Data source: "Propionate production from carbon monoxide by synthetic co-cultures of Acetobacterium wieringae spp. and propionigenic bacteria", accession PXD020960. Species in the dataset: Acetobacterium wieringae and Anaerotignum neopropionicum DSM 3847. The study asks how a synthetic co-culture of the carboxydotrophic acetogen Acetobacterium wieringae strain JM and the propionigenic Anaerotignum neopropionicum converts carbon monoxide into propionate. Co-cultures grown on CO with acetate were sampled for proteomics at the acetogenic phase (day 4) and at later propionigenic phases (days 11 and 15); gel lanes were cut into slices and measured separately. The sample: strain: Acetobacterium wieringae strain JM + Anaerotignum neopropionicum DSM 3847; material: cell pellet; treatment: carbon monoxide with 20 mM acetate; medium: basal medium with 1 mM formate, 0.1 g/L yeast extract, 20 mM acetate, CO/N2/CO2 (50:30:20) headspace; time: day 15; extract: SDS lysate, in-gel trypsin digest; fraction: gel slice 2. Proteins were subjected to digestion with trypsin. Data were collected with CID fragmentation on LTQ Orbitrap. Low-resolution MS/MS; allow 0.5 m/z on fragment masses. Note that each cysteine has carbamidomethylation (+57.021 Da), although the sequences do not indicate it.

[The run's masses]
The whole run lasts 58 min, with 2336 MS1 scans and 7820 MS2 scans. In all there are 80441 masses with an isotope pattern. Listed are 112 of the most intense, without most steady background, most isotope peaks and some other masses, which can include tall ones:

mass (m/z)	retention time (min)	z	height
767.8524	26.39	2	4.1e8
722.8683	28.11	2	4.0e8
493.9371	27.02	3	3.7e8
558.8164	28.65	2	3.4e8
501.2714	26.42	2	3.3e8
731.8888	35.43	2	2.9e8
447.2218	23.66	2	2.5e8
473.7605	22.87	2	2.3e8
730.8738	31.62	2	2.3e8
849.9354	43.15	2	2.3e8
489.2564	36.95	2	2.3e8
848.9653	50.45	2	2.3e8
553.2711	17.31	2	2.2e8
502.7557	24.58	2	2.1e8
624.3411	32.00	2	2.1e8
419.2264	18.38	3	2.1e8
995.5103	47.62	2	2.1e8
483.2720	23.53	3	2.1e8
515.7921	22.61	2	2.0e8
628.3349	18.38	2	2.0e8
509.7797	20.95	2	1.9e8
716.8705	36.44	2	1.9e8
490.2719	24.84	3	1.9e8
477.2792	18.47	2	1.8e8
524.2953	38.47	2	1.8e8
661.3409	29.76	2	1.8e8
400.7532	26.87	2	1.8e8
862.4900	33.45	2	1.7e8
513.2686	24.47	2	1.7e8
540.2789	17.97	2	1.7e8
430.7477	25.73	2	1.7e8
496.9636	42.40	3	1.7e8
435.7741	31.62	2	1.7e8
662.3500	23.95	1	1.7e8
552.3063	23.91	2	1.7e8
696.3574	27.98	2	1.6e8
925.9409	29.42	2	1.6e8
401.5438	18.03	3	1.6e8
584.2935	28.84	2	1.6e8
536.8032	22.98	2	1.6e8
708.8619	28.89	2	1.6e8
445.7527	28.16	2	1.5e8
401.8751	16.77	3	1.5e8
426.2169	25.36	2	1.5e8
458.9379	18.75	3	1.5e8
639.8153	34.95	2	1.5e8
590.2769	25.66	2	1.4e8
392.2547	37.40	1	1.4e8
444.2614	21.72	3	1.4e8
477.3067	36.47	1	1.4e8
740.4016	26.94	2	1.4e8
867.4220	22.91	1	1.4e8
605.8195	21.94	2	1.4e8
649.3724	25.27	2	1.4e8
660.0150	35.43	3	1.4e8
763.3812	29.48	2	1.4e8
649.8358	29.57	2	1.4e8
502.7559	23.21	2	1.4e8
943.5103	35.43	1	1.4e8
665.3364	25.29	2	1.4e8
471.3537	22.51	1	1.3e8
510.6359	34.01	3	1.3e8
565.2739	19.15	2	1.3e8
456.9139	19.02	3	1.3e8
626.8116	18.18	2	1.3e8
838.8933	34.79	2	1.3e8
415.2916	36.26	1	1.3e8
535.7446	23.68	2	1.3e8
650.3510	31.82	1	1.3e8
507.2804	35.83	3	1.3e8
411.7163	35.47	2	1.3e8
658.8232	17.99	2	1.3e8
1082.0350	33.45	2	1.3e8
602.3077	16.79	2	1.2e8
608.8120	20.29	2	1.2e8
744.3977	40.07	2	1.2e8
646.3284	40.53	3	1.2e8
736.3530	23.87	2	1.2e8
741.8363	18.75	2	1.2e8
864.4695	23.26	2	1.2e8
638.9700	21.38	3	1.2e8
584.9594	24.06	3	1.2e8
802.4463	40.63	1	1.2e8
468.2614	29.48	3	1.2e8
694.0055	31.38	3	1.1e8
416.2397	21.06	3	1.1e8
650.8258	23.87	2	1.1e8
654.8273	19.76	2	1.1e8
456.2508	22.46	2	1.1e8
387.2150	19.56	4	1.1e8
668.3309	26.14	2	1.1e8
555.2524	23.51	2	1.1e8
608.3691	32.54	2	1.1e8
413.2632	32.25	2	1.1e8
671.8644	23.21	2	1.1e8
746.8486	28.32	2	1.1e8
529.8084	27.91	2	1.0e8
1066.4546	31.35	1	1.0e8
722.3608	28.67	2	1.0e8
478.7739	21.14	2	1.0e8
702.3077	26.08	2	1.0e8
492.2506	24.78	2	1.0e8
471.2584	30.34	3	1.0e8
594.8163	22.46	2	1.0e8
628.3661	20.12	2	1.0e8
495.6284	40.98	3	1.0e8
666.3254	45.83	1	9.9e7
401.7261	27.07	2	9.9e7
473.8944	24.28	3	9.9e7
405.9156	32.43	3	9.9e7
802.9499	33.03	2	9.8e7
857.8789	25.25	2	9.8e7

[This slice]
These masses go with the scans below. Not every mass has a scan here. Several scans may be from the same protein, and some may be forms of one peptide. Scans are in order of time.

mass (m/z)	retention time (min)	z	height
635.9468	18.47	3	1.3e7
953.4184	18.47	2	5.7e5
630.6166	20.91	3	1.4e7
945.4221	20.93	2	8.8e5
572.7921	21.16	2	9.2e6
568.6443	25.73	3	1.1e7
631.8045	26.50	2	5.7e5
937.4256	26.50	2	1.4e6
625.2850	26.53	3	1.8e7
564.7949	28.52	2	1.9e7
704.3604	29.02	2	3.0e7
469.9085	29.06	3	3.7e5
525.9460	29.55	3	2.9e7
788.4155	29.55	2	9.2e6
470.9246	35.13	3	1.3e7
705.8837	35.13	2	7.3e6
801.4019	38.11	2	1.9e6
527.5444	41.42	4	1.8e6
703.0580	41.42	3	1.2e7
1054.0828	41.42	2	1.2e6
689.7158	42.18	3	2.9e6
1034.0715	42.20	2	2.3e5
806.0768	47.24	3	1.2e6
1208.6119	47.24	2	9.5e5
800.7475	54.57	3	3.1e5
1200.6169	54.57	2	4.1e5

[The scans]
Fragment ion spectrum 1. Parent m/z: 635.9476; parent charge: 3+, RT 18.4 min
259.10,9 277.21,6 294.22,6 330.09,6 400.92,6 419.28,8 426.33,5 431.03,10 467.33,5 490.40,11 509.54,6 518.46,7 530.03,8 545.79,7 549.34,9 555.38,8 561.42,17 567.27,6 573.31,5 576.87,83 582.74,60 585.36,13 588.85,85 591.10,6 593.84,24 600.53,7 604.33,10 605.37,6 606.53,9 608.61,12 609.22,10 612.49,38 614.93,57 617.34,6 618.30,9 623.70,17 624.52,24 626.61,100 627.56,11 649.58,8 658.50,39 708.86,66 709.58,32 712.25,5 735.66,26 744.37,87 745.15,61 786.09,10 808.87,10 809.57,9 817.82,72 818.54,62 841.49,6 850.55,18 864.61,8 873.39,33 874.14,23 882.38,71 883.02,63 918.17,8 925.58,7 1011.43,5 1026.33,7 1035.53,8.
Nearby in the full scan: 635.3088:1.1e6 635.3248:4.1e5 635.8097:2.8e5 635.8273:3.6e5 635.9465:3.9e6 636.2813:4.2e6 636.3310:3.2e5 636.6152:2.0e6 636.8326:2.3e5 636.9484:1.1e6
Peaks accounted for:
277.21 → y(2)-NH3
294.22 → y(2)
419.28 → b(4)
431.03 → y(3)
530.03 → y(9)(2+)
588.85 → y(15)(3+)
591.10 → b(6)
593.84 → y(10)(2+)
612.49 → y(16)(3+)
658.50 → y(11)(2+)
708.86 → y(12)(2+)
744.37 → y(13)(2+)
808.87 → y(14)-H2O(2+)
817.82 → y(14)(2+)
882.38 → y(15)(2+)
918.17 → y(16)(2+)
Putative peptide: AAEM[+15.9949]ATEQLEENAAHM[+15.9949]K, 0.99

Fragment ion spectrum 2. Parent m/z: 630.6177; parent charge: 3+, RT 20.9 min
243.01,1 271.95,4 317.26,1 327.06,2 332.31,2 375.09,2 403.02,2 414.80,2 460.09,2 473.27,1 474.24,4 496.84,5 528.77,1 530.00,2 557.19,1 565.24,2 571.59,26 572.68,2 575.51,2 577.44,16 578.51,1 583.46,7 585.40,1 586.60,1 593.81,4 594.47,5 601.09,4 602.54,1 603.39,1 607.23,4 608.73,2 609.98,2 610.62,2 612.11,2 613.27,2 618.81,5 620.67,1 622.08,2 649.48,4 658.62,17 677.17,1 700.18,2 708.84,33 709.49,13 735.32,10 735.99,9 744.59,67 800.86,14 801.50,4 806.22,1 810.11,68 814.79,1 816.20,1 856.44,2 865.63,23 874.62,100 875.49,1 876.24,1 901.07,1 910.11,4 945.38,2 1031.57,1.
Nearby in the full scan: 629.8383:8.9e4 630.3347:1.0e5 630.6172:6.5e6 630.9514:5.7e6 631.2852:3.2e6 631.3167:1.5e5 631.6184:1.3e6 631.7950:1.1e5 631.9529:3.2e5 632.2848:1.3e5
Relative to scan 1, this peptide measures about 15.99 Da lighter. Shared peaks include that scan's y(11)(2+), y(12)(2+) and y(13)(2+). Shifted by that mass, divided by the ion's charge: scan 1's b(4) to 403.02, y(14)(2+) to 810.11, y(15)(2+) to 874.62, y(15)(3+) to 583.46, y(16)(2+) to 910.11.
Peaks accounted for:
271.95 → b(3)
403.02 → b(4)
474.24 → b(5)
496.84 → y(13)(3+)
577.44 → y(15)-H2O(3+)
583.46 → y(15)(3+)
607.23 → y(16)(3+)
649.48 → y(11)-H2O(2+)
658.62 → y(11)(2+)
708.84 → y(12)(2+)
735.32 → y(13)-H2O(2+)
744.59 → y(13)(2+)
800.86 → y(14)-H2O(2+)
810.11 → y(14)(2+)
865.63 → y(15)-H2O(2+)
874.62 → y(15)(2+)
910.11 → y(16)(2+)
Putative peptide: AAEMATEQLEENAAHM[+15.9949]K, 0.99

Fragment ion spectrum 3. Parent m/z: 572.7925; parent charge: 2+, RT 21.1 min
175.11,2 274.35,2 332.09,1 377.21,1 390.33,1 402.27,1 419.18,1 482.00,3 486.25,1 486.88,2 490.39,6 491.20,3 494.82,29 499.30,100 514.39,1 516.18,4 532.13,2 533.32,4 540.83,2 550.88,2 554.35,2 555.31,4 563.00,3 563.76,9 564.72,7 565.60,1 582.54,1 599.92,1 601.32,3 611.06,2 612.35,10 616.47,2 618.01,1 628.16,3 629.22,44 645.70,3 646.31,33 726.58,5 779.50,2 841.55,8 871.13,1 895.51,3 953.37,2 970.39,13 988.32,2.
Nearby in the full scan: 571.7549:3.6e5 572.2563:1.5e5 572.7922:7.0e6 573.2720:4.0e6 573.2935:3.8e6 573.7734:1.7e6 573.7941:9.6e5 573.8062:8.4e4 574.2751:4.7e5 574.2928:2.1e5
Peaks accounted for:
175.11 → y(1)
494.82 → y(8)(2+)
499.30 → y(4)
516.18 → b(5)-NH3
533.32 → b(5)
563.76 → parent-H2O(2+)
612.35 → y(5)
628.16 → b(6)-H2O
629.22 → b(6)-NH3
646.31 → b(6)
726.58 → y(6)
841.55 → y(7)
970.39 → b(9)
Putative peptide: GVM[+15.9949]DNIPQVR, 0.99

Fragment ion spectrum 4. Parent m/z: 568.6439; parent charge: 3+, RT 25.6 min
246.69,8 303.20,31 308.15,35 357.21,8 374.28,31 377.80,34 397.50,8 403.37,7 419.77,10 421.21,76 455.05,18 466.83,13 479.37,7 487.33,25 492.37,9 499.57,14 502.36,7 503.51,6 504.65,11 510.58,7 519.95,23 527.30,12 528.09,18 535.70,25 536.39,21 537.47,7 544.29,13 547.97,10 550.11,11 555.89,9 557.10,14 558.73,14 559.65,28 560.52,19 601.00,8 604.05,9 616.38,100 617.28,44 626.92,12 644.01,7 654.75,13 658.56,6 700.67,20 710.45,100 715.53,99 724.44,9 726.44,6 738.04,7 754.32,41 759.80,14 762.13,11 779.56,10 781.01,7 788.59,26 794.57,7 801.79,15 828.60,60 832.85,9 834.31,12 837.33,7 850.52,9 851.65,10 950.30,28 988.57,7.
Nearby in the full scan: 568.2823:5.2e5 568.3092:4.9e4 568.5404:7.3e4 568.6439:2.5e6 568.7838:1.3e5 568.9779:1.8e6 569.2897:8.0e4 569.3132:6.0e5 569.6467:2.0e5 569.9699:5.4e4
Peaks accounted for:
377.80 → y(7)(2+)
466.83 → b(9)-H2O(2+)
544.29 → b(10)(2+)
547.97 → y(10)(2+)
710.45 → y(13)(2+)
724.44 → b(7)
754.32 → y(7)
759.80 → y(14)(2+)
788.59 → y(15)(2+)
837.33 → b(8)
Putative peptide: KGVPIDNLIHGGAQER, 0.99

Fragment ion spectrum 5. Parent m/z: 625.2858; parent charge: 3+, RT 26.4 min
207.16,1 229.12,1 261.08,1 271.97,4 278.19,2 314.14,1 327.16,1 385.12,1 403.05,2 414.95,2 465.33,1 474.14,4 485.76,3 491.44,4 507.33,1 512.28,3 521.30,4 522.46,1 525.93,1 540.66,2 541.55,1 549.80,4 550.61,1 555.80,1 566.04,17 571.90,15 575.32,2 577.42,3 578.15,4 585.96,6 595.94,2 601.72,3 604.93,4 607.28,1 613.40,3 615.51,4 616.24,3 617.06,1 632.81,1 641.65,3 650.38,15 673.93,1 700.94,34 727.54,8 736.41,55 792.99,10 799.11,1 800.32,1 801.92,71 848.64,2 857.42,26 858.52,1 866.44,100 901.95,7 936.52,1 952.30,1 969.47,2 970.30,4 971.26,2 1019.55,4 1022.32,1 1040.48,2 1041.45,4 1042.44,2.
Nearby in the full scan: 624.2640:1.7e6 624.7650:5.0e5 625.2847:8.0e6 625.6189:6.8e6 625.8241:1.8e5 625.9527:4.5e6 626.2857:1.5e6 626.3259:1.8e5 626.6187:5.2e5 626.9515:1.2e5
Compared with scan 2, this peptide measures about 16.00 Da lighter. Recurring here: that scan's b(3) and b(5). Moved by the same mass, divided by the ion's charge: scan 2's y(12)(2+) to 700.94, y(13)(2+) to 736.41, y(13)(3+) to 491.44, y(14)(2+) to 801.92, y(15)(2+) to 866.44.
Peaks accounted for:
271.97 → b(3)
474.14 → b(5)
491.44 → y(13)(3+)
571.90 → y(15)-H2O(3+)
578.15 → y(15)(3+)
585.96 → y(10)(2+)
650.38 → y(11)(2+) or b(12)-H2O(2+)
700.94 → y(12)(2+)
727.54 → y(13)-H2O(2+)
736.41 → y(13)(2+)
792.99 → y(14)-H2O(2+)
801.92 → y(14)(2+)
857.42 → y(15)-H2O(2+)
866.44 → y(15)(2+)
901.95 → y(16)(2+)
Putative peptide: AAEMATEQLEENAAHMK, 0.99

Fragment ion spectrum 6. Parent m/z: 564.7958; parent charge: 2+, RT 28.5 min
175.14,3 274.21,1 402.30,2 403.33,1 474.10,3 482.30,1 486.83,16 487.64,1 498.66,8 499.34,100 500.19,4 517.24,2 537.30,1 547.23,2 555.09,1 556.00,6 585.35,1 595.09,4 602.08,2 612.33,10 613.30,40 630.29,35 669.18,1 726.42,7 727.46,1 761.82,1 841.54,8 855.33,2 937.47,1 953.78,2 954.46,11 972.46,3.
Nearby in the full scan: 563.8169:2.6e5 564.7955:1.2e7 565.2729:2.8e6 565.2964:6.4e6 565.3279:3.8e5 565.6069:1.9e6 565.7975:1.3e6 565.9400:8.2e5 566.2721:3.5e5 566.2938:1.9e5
Compared with scan 3, this peptide measures about 15.99 Da lighter. Shared peaks include scan 3's y(1), y(4), y(6) and y(7). Moved by the same mass, divided by the ion's charge: that scan's b(5) to 517.24, b(6) to 630.29, b(9) to 954.46, y(8)(2+) to 486.83.
Peaks accounted for:
175.14 → y(1)
274.21 → y(2)
402.30 → y(3)
486.83 → y(8)(2+)
499.34 → y(4)
517.24 → b(5)
556.00 → parent-H2O(2+)
612.33 → y(5) or b(6)-H2O
613.30 → b(6)-NH3
630.29 → b(6)
726.42 → y(6)
841.54 → y(7)
937.47 → b(9)-NH3
954.46 → b(9)
972.46 → y(8)
Putative peptide: GVMDNIPQVR, 0.99

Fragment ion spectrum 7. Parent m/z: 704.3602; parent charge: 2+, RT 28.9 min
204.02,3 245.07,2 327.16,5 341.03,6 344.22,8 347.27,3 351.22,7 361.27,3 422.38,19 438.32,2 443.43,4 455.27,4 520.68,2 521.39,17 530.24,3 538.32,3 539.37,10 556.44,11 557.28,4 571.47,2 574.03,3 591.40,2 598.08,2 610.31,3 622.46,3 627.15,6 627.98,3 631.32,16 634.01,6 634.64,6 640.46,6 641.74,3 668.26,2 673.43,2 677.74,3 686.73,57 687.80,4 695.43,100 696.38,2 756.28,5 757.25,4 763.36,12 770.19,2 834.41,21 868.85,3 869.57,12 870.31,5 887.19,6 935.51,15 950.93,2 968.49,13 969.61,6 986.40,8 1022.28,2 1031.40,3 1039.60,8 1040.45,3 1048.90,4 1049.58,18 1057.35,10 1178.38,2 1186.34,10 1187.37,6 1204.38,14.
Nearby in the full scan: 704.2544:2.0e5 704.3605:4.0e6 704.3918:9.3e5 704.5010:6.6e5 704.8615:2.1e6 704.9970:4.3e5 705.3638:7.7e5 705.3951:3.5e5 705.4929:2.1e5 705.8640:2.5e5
Peaks accounted for:
204.02 → y(2)
341.03 → b(4)-H2O
351.22 → y(3)
422.38 → y(4)
455.27 → b(5)-H2O
521.39 → y(5)
556.44 → b(6)-H2O
574.03 → b(6)
627.15 → b(7)-H2O
631.32 → y(12)-H2O(2+)
640.46 → y(12)(2+)
695.43 → parent-H2O(2+)
756.28 → b(8)-H2O
763.36 → y(7)
834.41 → y(8)
869.57 → b(9)-H2O
870.31 → b(9)-NH3
887.19 → b(9)
935.51 → y(9)
968.49 → b(10)-H2O
969.61 → b(10)-H2O isotope
986.40 → b(10)
1031.40 → y(10)-H2O
1039.60 → b(11)-H2O
1049.58 → y(10)
1057.35 → b(11)
1204.38 → b(12)
Putative peptide: AGTENTAEIVAFGK, 0.99

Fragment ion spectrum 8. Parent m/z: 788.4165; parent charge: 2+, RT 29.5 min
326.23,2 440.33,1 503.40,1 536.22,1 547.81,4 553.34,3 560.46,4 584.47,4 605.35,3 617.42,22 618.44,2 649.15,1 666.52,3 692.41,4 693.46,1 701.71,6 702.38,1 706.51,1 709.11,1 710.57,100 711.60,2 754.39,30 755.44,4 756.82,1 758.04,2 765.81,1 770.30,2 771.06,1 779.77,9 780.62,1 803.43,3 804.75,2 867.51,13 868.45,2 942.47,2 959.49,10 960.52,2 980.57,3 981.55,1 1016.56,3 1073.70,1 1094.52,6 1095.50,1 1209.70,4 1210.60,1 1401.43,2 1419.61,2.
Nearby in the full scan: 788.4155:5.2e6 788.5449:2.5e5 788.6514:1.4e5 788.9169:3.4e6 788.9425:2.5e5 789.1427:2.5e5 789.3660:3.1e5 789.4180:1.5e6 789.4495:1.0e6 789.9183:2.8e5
Against scan 4, this peptide measures about 128.09 Da lighter. The peaks in common include that scan's y(7), y(10)(2+) and y(13)(2+).
Peaks accounted for:
547.81 → y(10)(2+)
560.46 → y(5)
605.35 → y(11)(2+)
617.42 → y(6)
618.44 → y(6) isotope
692.41 → b(7)-NH3
693.46 → b(7)-NH3 isotope
710.57 → y(13)(2+)
754.39 → y(7)
755.44 → y(7) isotope
779.77 → parent-H2O(2+)
867.51 → y(8)
868.45 → y(8) isotope
959.49 → b(9)
960.52 → b(9) isotope
980.57 → y(9)
981.55 → y(9) isotope
1016.56 → b(10)
1094.52 → y(10)
1095.50 → y(10) isotope
1209.70 → y(11)
1210.60 → y(11) isotope
Putative peptide: GVPIDNLIHGGAQER, 0.99

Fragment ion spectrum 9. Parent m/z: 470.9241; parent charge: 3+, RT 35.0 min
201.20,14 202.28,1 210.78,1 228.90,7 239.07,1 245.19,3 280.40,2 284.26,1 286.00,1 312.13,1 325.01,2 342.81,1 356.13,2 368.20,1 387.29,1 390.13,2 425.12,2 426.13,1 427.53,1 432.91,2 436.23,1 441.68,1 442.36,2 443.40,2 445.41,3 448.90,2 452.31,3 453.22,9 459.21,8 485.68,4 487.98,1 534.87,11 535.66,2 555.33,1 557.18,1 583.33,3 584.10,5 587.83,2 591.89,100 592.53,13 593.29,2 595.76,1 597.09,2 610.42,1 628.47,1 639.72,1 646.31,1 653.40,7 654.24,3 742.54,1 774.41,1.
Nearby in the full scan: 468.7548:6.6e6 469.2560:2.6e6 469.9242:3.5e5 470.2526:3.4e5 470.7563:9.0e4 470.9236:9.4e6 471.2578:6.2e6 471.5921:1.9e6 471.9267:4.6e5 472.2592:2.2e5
Peaks accounted for:
201.20 → a(2)
432.91 → y(12)(3+)
534.87 → y(10)(2+)
591.89 → y(11)(2+)
653.40 → b(6)-NH3
654.24 → b(6)-NH3 isotope
Putative peptide: DLNVDLLSVSAHK, 0.99

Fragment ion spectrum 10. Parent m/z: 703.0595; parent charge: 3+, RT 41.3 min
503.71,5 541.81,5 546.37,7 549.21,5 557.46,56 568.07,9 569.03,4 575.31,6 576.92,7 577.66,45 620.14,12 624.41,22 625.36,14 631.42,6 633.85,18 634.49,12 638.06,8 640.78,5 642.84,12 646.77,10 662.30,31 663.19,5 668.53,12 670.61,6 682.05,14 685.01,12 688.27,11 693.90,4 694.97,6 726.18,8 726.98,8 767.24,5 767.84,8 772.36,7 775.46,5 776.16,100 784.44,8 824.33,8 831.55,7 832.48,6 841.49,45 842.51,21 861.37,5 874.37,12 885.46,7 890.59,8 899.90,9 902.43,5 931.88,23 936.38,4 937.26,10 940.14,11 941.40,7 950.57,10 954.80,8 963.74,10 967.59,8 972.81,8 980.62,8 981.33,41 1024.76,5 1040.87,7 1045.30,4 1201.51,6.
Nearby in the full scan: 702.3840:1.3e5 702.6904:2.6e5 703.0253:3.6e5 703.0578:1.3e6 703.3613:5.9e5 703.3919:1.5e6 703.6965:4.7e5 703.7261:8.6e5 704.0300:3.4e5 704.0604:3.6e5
Peaks accounted for:
541.81 → b(10)(2+)
557.46 → y(5)
577.66 → y(11)(2+) or b(11)(2+)
633.85 → b(12)(2+)
662.30 → y(13)(2+) or b(13)(2+)
670.61 → y(6)
776.16 → b(15)(2+)
824.33 → b(16)(2+) or y(8)-NH3
841.49 → y(8)
842.51 → y(8) isotope
874.37 → b(17)(2+)
931.88 → b(18)(2+)
981.33 → b(19)(2+)
Putative peptide: GIIFHTDAVQALGNIPVDVK, 0.99

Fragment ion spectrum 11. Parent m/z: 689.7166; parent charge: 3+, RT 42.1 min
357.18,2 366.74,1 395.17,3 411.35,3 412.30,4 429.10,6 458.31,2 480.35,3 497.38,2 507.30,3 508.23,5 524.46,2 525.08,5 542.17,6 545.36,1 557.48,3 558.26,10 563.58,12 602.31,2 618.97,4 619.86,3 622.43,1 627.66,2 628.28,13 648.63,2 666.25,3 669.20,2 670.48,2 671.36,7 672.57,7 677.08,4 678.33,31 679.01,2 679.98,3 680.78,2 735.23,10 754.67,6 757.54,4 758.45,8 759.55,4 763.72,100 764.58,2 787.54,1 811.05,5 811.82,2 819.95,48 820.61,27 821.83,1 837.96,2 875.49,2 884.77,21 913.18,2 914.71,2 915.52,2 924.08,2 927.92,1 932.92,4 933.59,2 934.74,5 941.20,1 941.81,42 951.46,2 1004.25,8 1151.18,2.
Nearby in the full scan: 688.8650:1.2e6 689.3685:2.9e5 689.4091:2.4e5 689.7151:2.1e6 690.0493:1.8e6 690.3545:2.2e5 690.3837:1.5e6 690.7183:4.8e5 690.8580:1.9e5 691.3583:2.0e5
Peaks accounted for:
429.10 → b(4)
458.31 → y(8)(2+)
542.17 → b(5)
563.58 → y(10)(2+)
628.28 → y(17)(3+) or y(11)(2+)
735.23 → y(13)(2+)
763.72 → y(14)(2+)
819.95 → y(15)(2+)
884.77 → y(16)(2+)
915.52 → y(8)
941.81 → y(17)(2+)
Putative peptide: ANNEIGTIEPIKEIGEIVK, 0.99

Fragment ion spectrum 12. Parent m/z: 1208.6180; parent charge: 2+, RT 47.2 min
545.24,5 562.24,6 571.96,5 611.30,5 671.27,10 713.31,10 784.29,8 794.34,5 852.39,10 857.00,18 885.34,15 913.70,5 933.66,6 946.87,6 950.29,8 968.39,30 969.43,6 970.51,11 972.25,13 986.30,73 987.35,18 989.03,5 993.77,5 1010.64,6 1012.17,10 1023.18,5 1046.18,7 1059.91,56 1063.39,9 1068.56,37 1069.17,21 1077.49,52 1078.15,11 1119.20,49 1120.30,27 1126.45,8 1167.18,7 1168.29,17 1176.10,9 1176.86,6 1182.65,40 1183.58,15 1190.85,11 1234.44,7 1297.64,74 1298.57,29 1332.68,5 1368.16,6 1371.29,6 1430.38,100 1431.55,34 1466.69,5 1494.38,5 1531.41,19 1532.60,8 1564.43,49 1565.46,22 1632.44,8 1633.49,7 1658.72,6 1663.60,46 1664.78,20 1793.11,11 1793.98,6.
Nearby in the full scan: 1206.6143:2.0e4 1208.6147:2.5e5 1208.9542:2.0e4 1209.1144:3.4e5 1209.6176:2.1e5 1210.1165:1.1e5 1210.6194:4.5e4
Peaks accounted for:
713.31 → b(6)
784.29 → b(7)
852.39 → y(7)
885.34 → b(8)
968.39 → b(9)-H2O
969.43 → b(9)-H2O isotope
986.30 → b(9)
987.35 → b(9) isotope
1077.49 → b(20)(2+)
1119.20 → y(10)
1120.30 → y(10) isotope
1182.65 → b(11)
1183.58 → b(11) isotope
1234.44 → y(11)
1297.64 → b(12)
1298.57 → b(12) isotope
1430.38 → y(13)
1431.55 → y(13) isotope
1531.41 → y(14)
1532.60 → y(14) isotope
1564.43 → b(15)
1565.46 → b(15) isotope
1632.44 → y(15)
1633.49 → y(15) isotope
1663.60 → b(16)
1664.78 → b(16) isotope
Putative peptide: IYLDHAATTPVDPAVVETM[+15.9949]LPF, 0.99

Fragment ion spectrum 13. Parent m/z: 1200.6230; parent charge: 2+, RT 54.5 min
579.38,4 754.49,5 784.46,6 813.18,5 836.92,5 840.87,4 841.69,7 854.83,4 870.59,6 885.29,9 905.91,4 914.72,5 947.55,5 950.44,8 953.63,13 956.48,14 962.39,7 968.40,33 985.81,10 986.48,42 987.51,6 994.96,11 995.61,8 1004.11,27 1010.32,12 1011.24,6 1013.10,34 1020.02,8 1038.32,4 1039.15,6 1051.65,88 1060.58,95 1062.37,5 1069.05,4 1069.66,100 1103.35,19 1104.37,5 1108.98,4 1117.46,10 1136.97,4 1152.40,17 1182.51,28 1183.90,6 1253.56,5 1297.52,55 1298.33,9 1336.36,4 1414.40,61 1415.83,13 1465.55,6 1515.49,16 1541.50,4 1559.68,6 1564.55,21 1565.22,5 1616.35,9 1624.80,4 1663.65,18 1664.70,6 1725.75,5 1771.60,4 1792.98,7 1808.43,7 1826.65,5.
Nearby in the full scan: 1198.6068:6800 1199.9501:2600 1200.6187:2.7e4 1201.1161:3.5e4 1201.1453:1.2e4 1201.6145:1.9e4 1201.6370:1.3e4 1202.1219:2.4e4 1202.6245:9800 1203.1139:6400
Against scan 12, the neutral mass is about 15.99 Da lighter. Recurring here: that scan's b(8), b(9), b(11), b(12), b(15) and b(16). Shifted by that mass, divided by the ion's charge: that scan's b(20)(2+) to 1069.66, y(10) to 1103.35, y(13) to 1414.40, y(14) to 1515.49, y(15) to 1616.35.
Peaks accounted for:
885.29 → b(8)
968.40 → b(9)-H2O
986.48 → b(9)
987.51 → b(9) isotope
1013.10 → b(19)(2+)
1060.58 → b(20)-H2O(2+)
1062.37 → y(20)(2+)
1069.66 → b(20)(2+)
1103.35 → y(10)
1104.37 → y(10) isotope
1182.51 → b(11)
1297.52 → b(12)
1298.33 → b(12) isotope
1414.40 → y(13)
1465.55 → b(14)
1515.49 → y(14)
1564.55 → b(15)
1616.35 → y(15)
1663.65 → b(16)
1664.70 → b(16) isotope
Putative peptide: IYLDHAATTPVDPAVVETMLPF, 0.90

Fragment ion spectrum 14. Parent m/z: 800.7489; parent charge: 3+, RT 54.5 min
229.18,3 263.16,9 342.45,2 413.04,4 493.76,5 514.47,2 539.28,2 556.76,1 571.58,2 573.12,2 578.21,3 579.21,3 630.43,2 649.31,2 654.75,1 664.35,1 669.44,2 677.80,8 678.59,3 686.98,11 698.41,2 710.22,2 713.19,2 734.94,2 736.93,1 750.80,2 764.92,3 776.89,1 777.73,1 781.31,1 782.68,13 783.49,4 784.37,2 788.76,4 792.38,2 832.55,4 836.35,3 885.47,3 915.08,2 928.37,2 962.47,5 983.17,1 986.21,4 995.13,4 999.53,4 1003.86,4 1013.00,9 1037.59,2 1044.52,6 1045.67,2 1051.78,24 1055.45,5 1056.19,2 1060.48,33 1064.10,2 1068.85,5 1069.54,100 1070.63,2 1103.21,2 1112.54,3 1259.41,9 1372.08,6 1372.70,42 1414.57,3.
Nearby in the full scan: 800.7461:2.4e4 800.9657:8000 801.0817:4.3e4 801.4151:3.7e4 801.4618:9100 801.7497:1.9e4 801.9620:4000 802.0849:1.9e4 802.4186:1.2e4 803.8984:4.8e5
Same neutral mass as scan 13, in a different charge state and at about the same time. Shared peaks include scan 13's b(8), b(19)(2+), b(20)(2+) and y(13).
Peaks accounted for:
263.16 → y(2)
493.76 → b(9)(2+)
649.31 → b(12)(2+)
713.19 → b(6)
782.68 → b(15)(2+)
832.55 → b(16)(2+)
836.35 → y(7)
885.47 → b(8)
1013.00 → b(19)(2+)
1060.48 → b(20)-H2O(2+)
1069.54 → b(20)(2+)
1414.57 → y(13)
Putative peptide: IYLDHAATTPVDPAVVETMLPF, 0.90

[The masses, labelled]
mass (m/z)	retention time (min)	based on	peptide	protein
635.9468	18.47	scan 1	AAEM[+15.9949]ATEQLEENAAHM[+15.9949]K	Cysteine desulfurase IscS (A0A1F2PHD2)
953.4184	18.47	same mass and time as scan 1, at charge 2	AAEM[+15.9949]ATEQLEENAAHM[+15.9949]K	Cysteine desulfurase IscS (A0A1F2PHD2)
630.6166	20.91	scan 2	AAEMATEQLEENAAHM[+15.9949]K	Cysteine desulfurase IscS (A0A1F2PHD2)
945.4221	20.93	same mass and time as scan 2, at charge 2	AAEMATEQLEENAAHM[+15.9949]K	Cysteine desulfurase IscS (A0A1F2PHD2)
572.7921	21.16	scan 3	GVM[+15.9949]DNIPQVR	Cysteine desulfurase IscS (A0A1F2PHD2)
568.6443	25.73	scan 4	KGVPIDNLIHGGAQER	Cysteine desulfurase IscS (A0A1F2PHD2)
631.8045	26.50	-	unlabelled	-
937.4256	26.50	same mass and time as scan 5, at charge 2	AAEMATEQLEENAAHMK	Cysteine desulfurase IscS (A0A1F2PHD2)
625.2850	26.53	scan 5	AAEMATEQLEENAAHMK	Cysteine desulfurase IscS (A0A1F2PHD2)
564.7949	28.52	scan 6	GVMDNIPQVR	Cysteine desulfurase IscS (A0A1F2PHD2)
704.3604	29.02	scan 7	AGTENTAEIVAFGK	Cysteine desulfurase IscS (A0A1F2PHD2)
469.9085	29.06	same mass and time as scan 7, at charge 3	AGTENTAEIVAFGK	Cysteine desulfurase IscS (A0A1F2PHD2)
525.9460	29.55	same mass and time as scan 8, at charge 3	GVPIDNLIHGGAQER	Cysteine desulfurase IscS (A0A1F2PHD2)
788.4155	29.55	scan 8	GVPIDNLIHGGAQER	Cysteine desulfurase IscS (A0A1F2PHD2)
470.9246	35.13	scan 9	DLNVDLLSVSAHK	Cysteine desulfurase IscS (A0A1F2PHD2)
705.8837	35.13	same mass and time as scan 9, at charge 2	DLNVDLLSVSAHK	Cysteine desulfurase IscS (A0A1F2PHD2)
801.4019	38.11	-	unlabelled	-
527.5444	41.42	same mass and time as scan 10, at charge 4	GIIFHTDAVQALGNIPVDVK	Cysteine desulfurase IscS (A0A1F2PHD2)
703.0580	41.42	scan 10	GIIFHTDAVQALGNIPVDVK	Cysteine desulfurase IscS (A0A1F2PHD2)
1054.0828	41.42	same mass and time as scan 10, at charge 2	GIIFHTDAVQALGNIPVDVK	Cysteine desulfurase IscS (A0A1F2PHD2)
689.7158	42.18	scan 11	ANNEIGTIEPIKEIGEIVK	Cysteine desulfurase IscS (A0A1F2PHD2)
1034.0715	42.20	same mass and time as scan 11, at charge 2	ANNEIGTIEPIKEIGEIVK	Cysteine desulfurase IscS (A0A1F2PHD2)
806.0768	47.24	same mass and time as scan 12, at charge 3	IYLDHAATTPVDPAVVETM[+15.9949]LPF	Cysteine desulfurase IscS (A0A1F2PHD2)
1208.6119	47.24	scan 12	IYLDHAATTPVDPAVVETM[+15.9949]LPF	Cysteine desulfurase IscS (A0A1F2PHD2)
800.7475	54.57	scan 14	IYLDHAATTPVDPAVVETMLPF	Cysteine desulfurase IscS (A0A1F2PHD2)
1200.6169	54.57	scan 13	IYLDHAATTPVDPAVVETMLPF	Cysteine desulfurase IscS (A0A1F2PHD2)

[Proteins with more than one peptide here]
- Scans 1, 2, 3, 4, 5, 6, 7, 8, 9, 10, 11, 12, 13 and 14: 9 peptides of Cysteine desulfurase IscS (iscS_2, A0A1F2PHD2, Acetobacterium wieringae). These scans cover residues 4-25, 149-167, 170-202, 216-231, 235-265 and 274-283 of its 402 residues.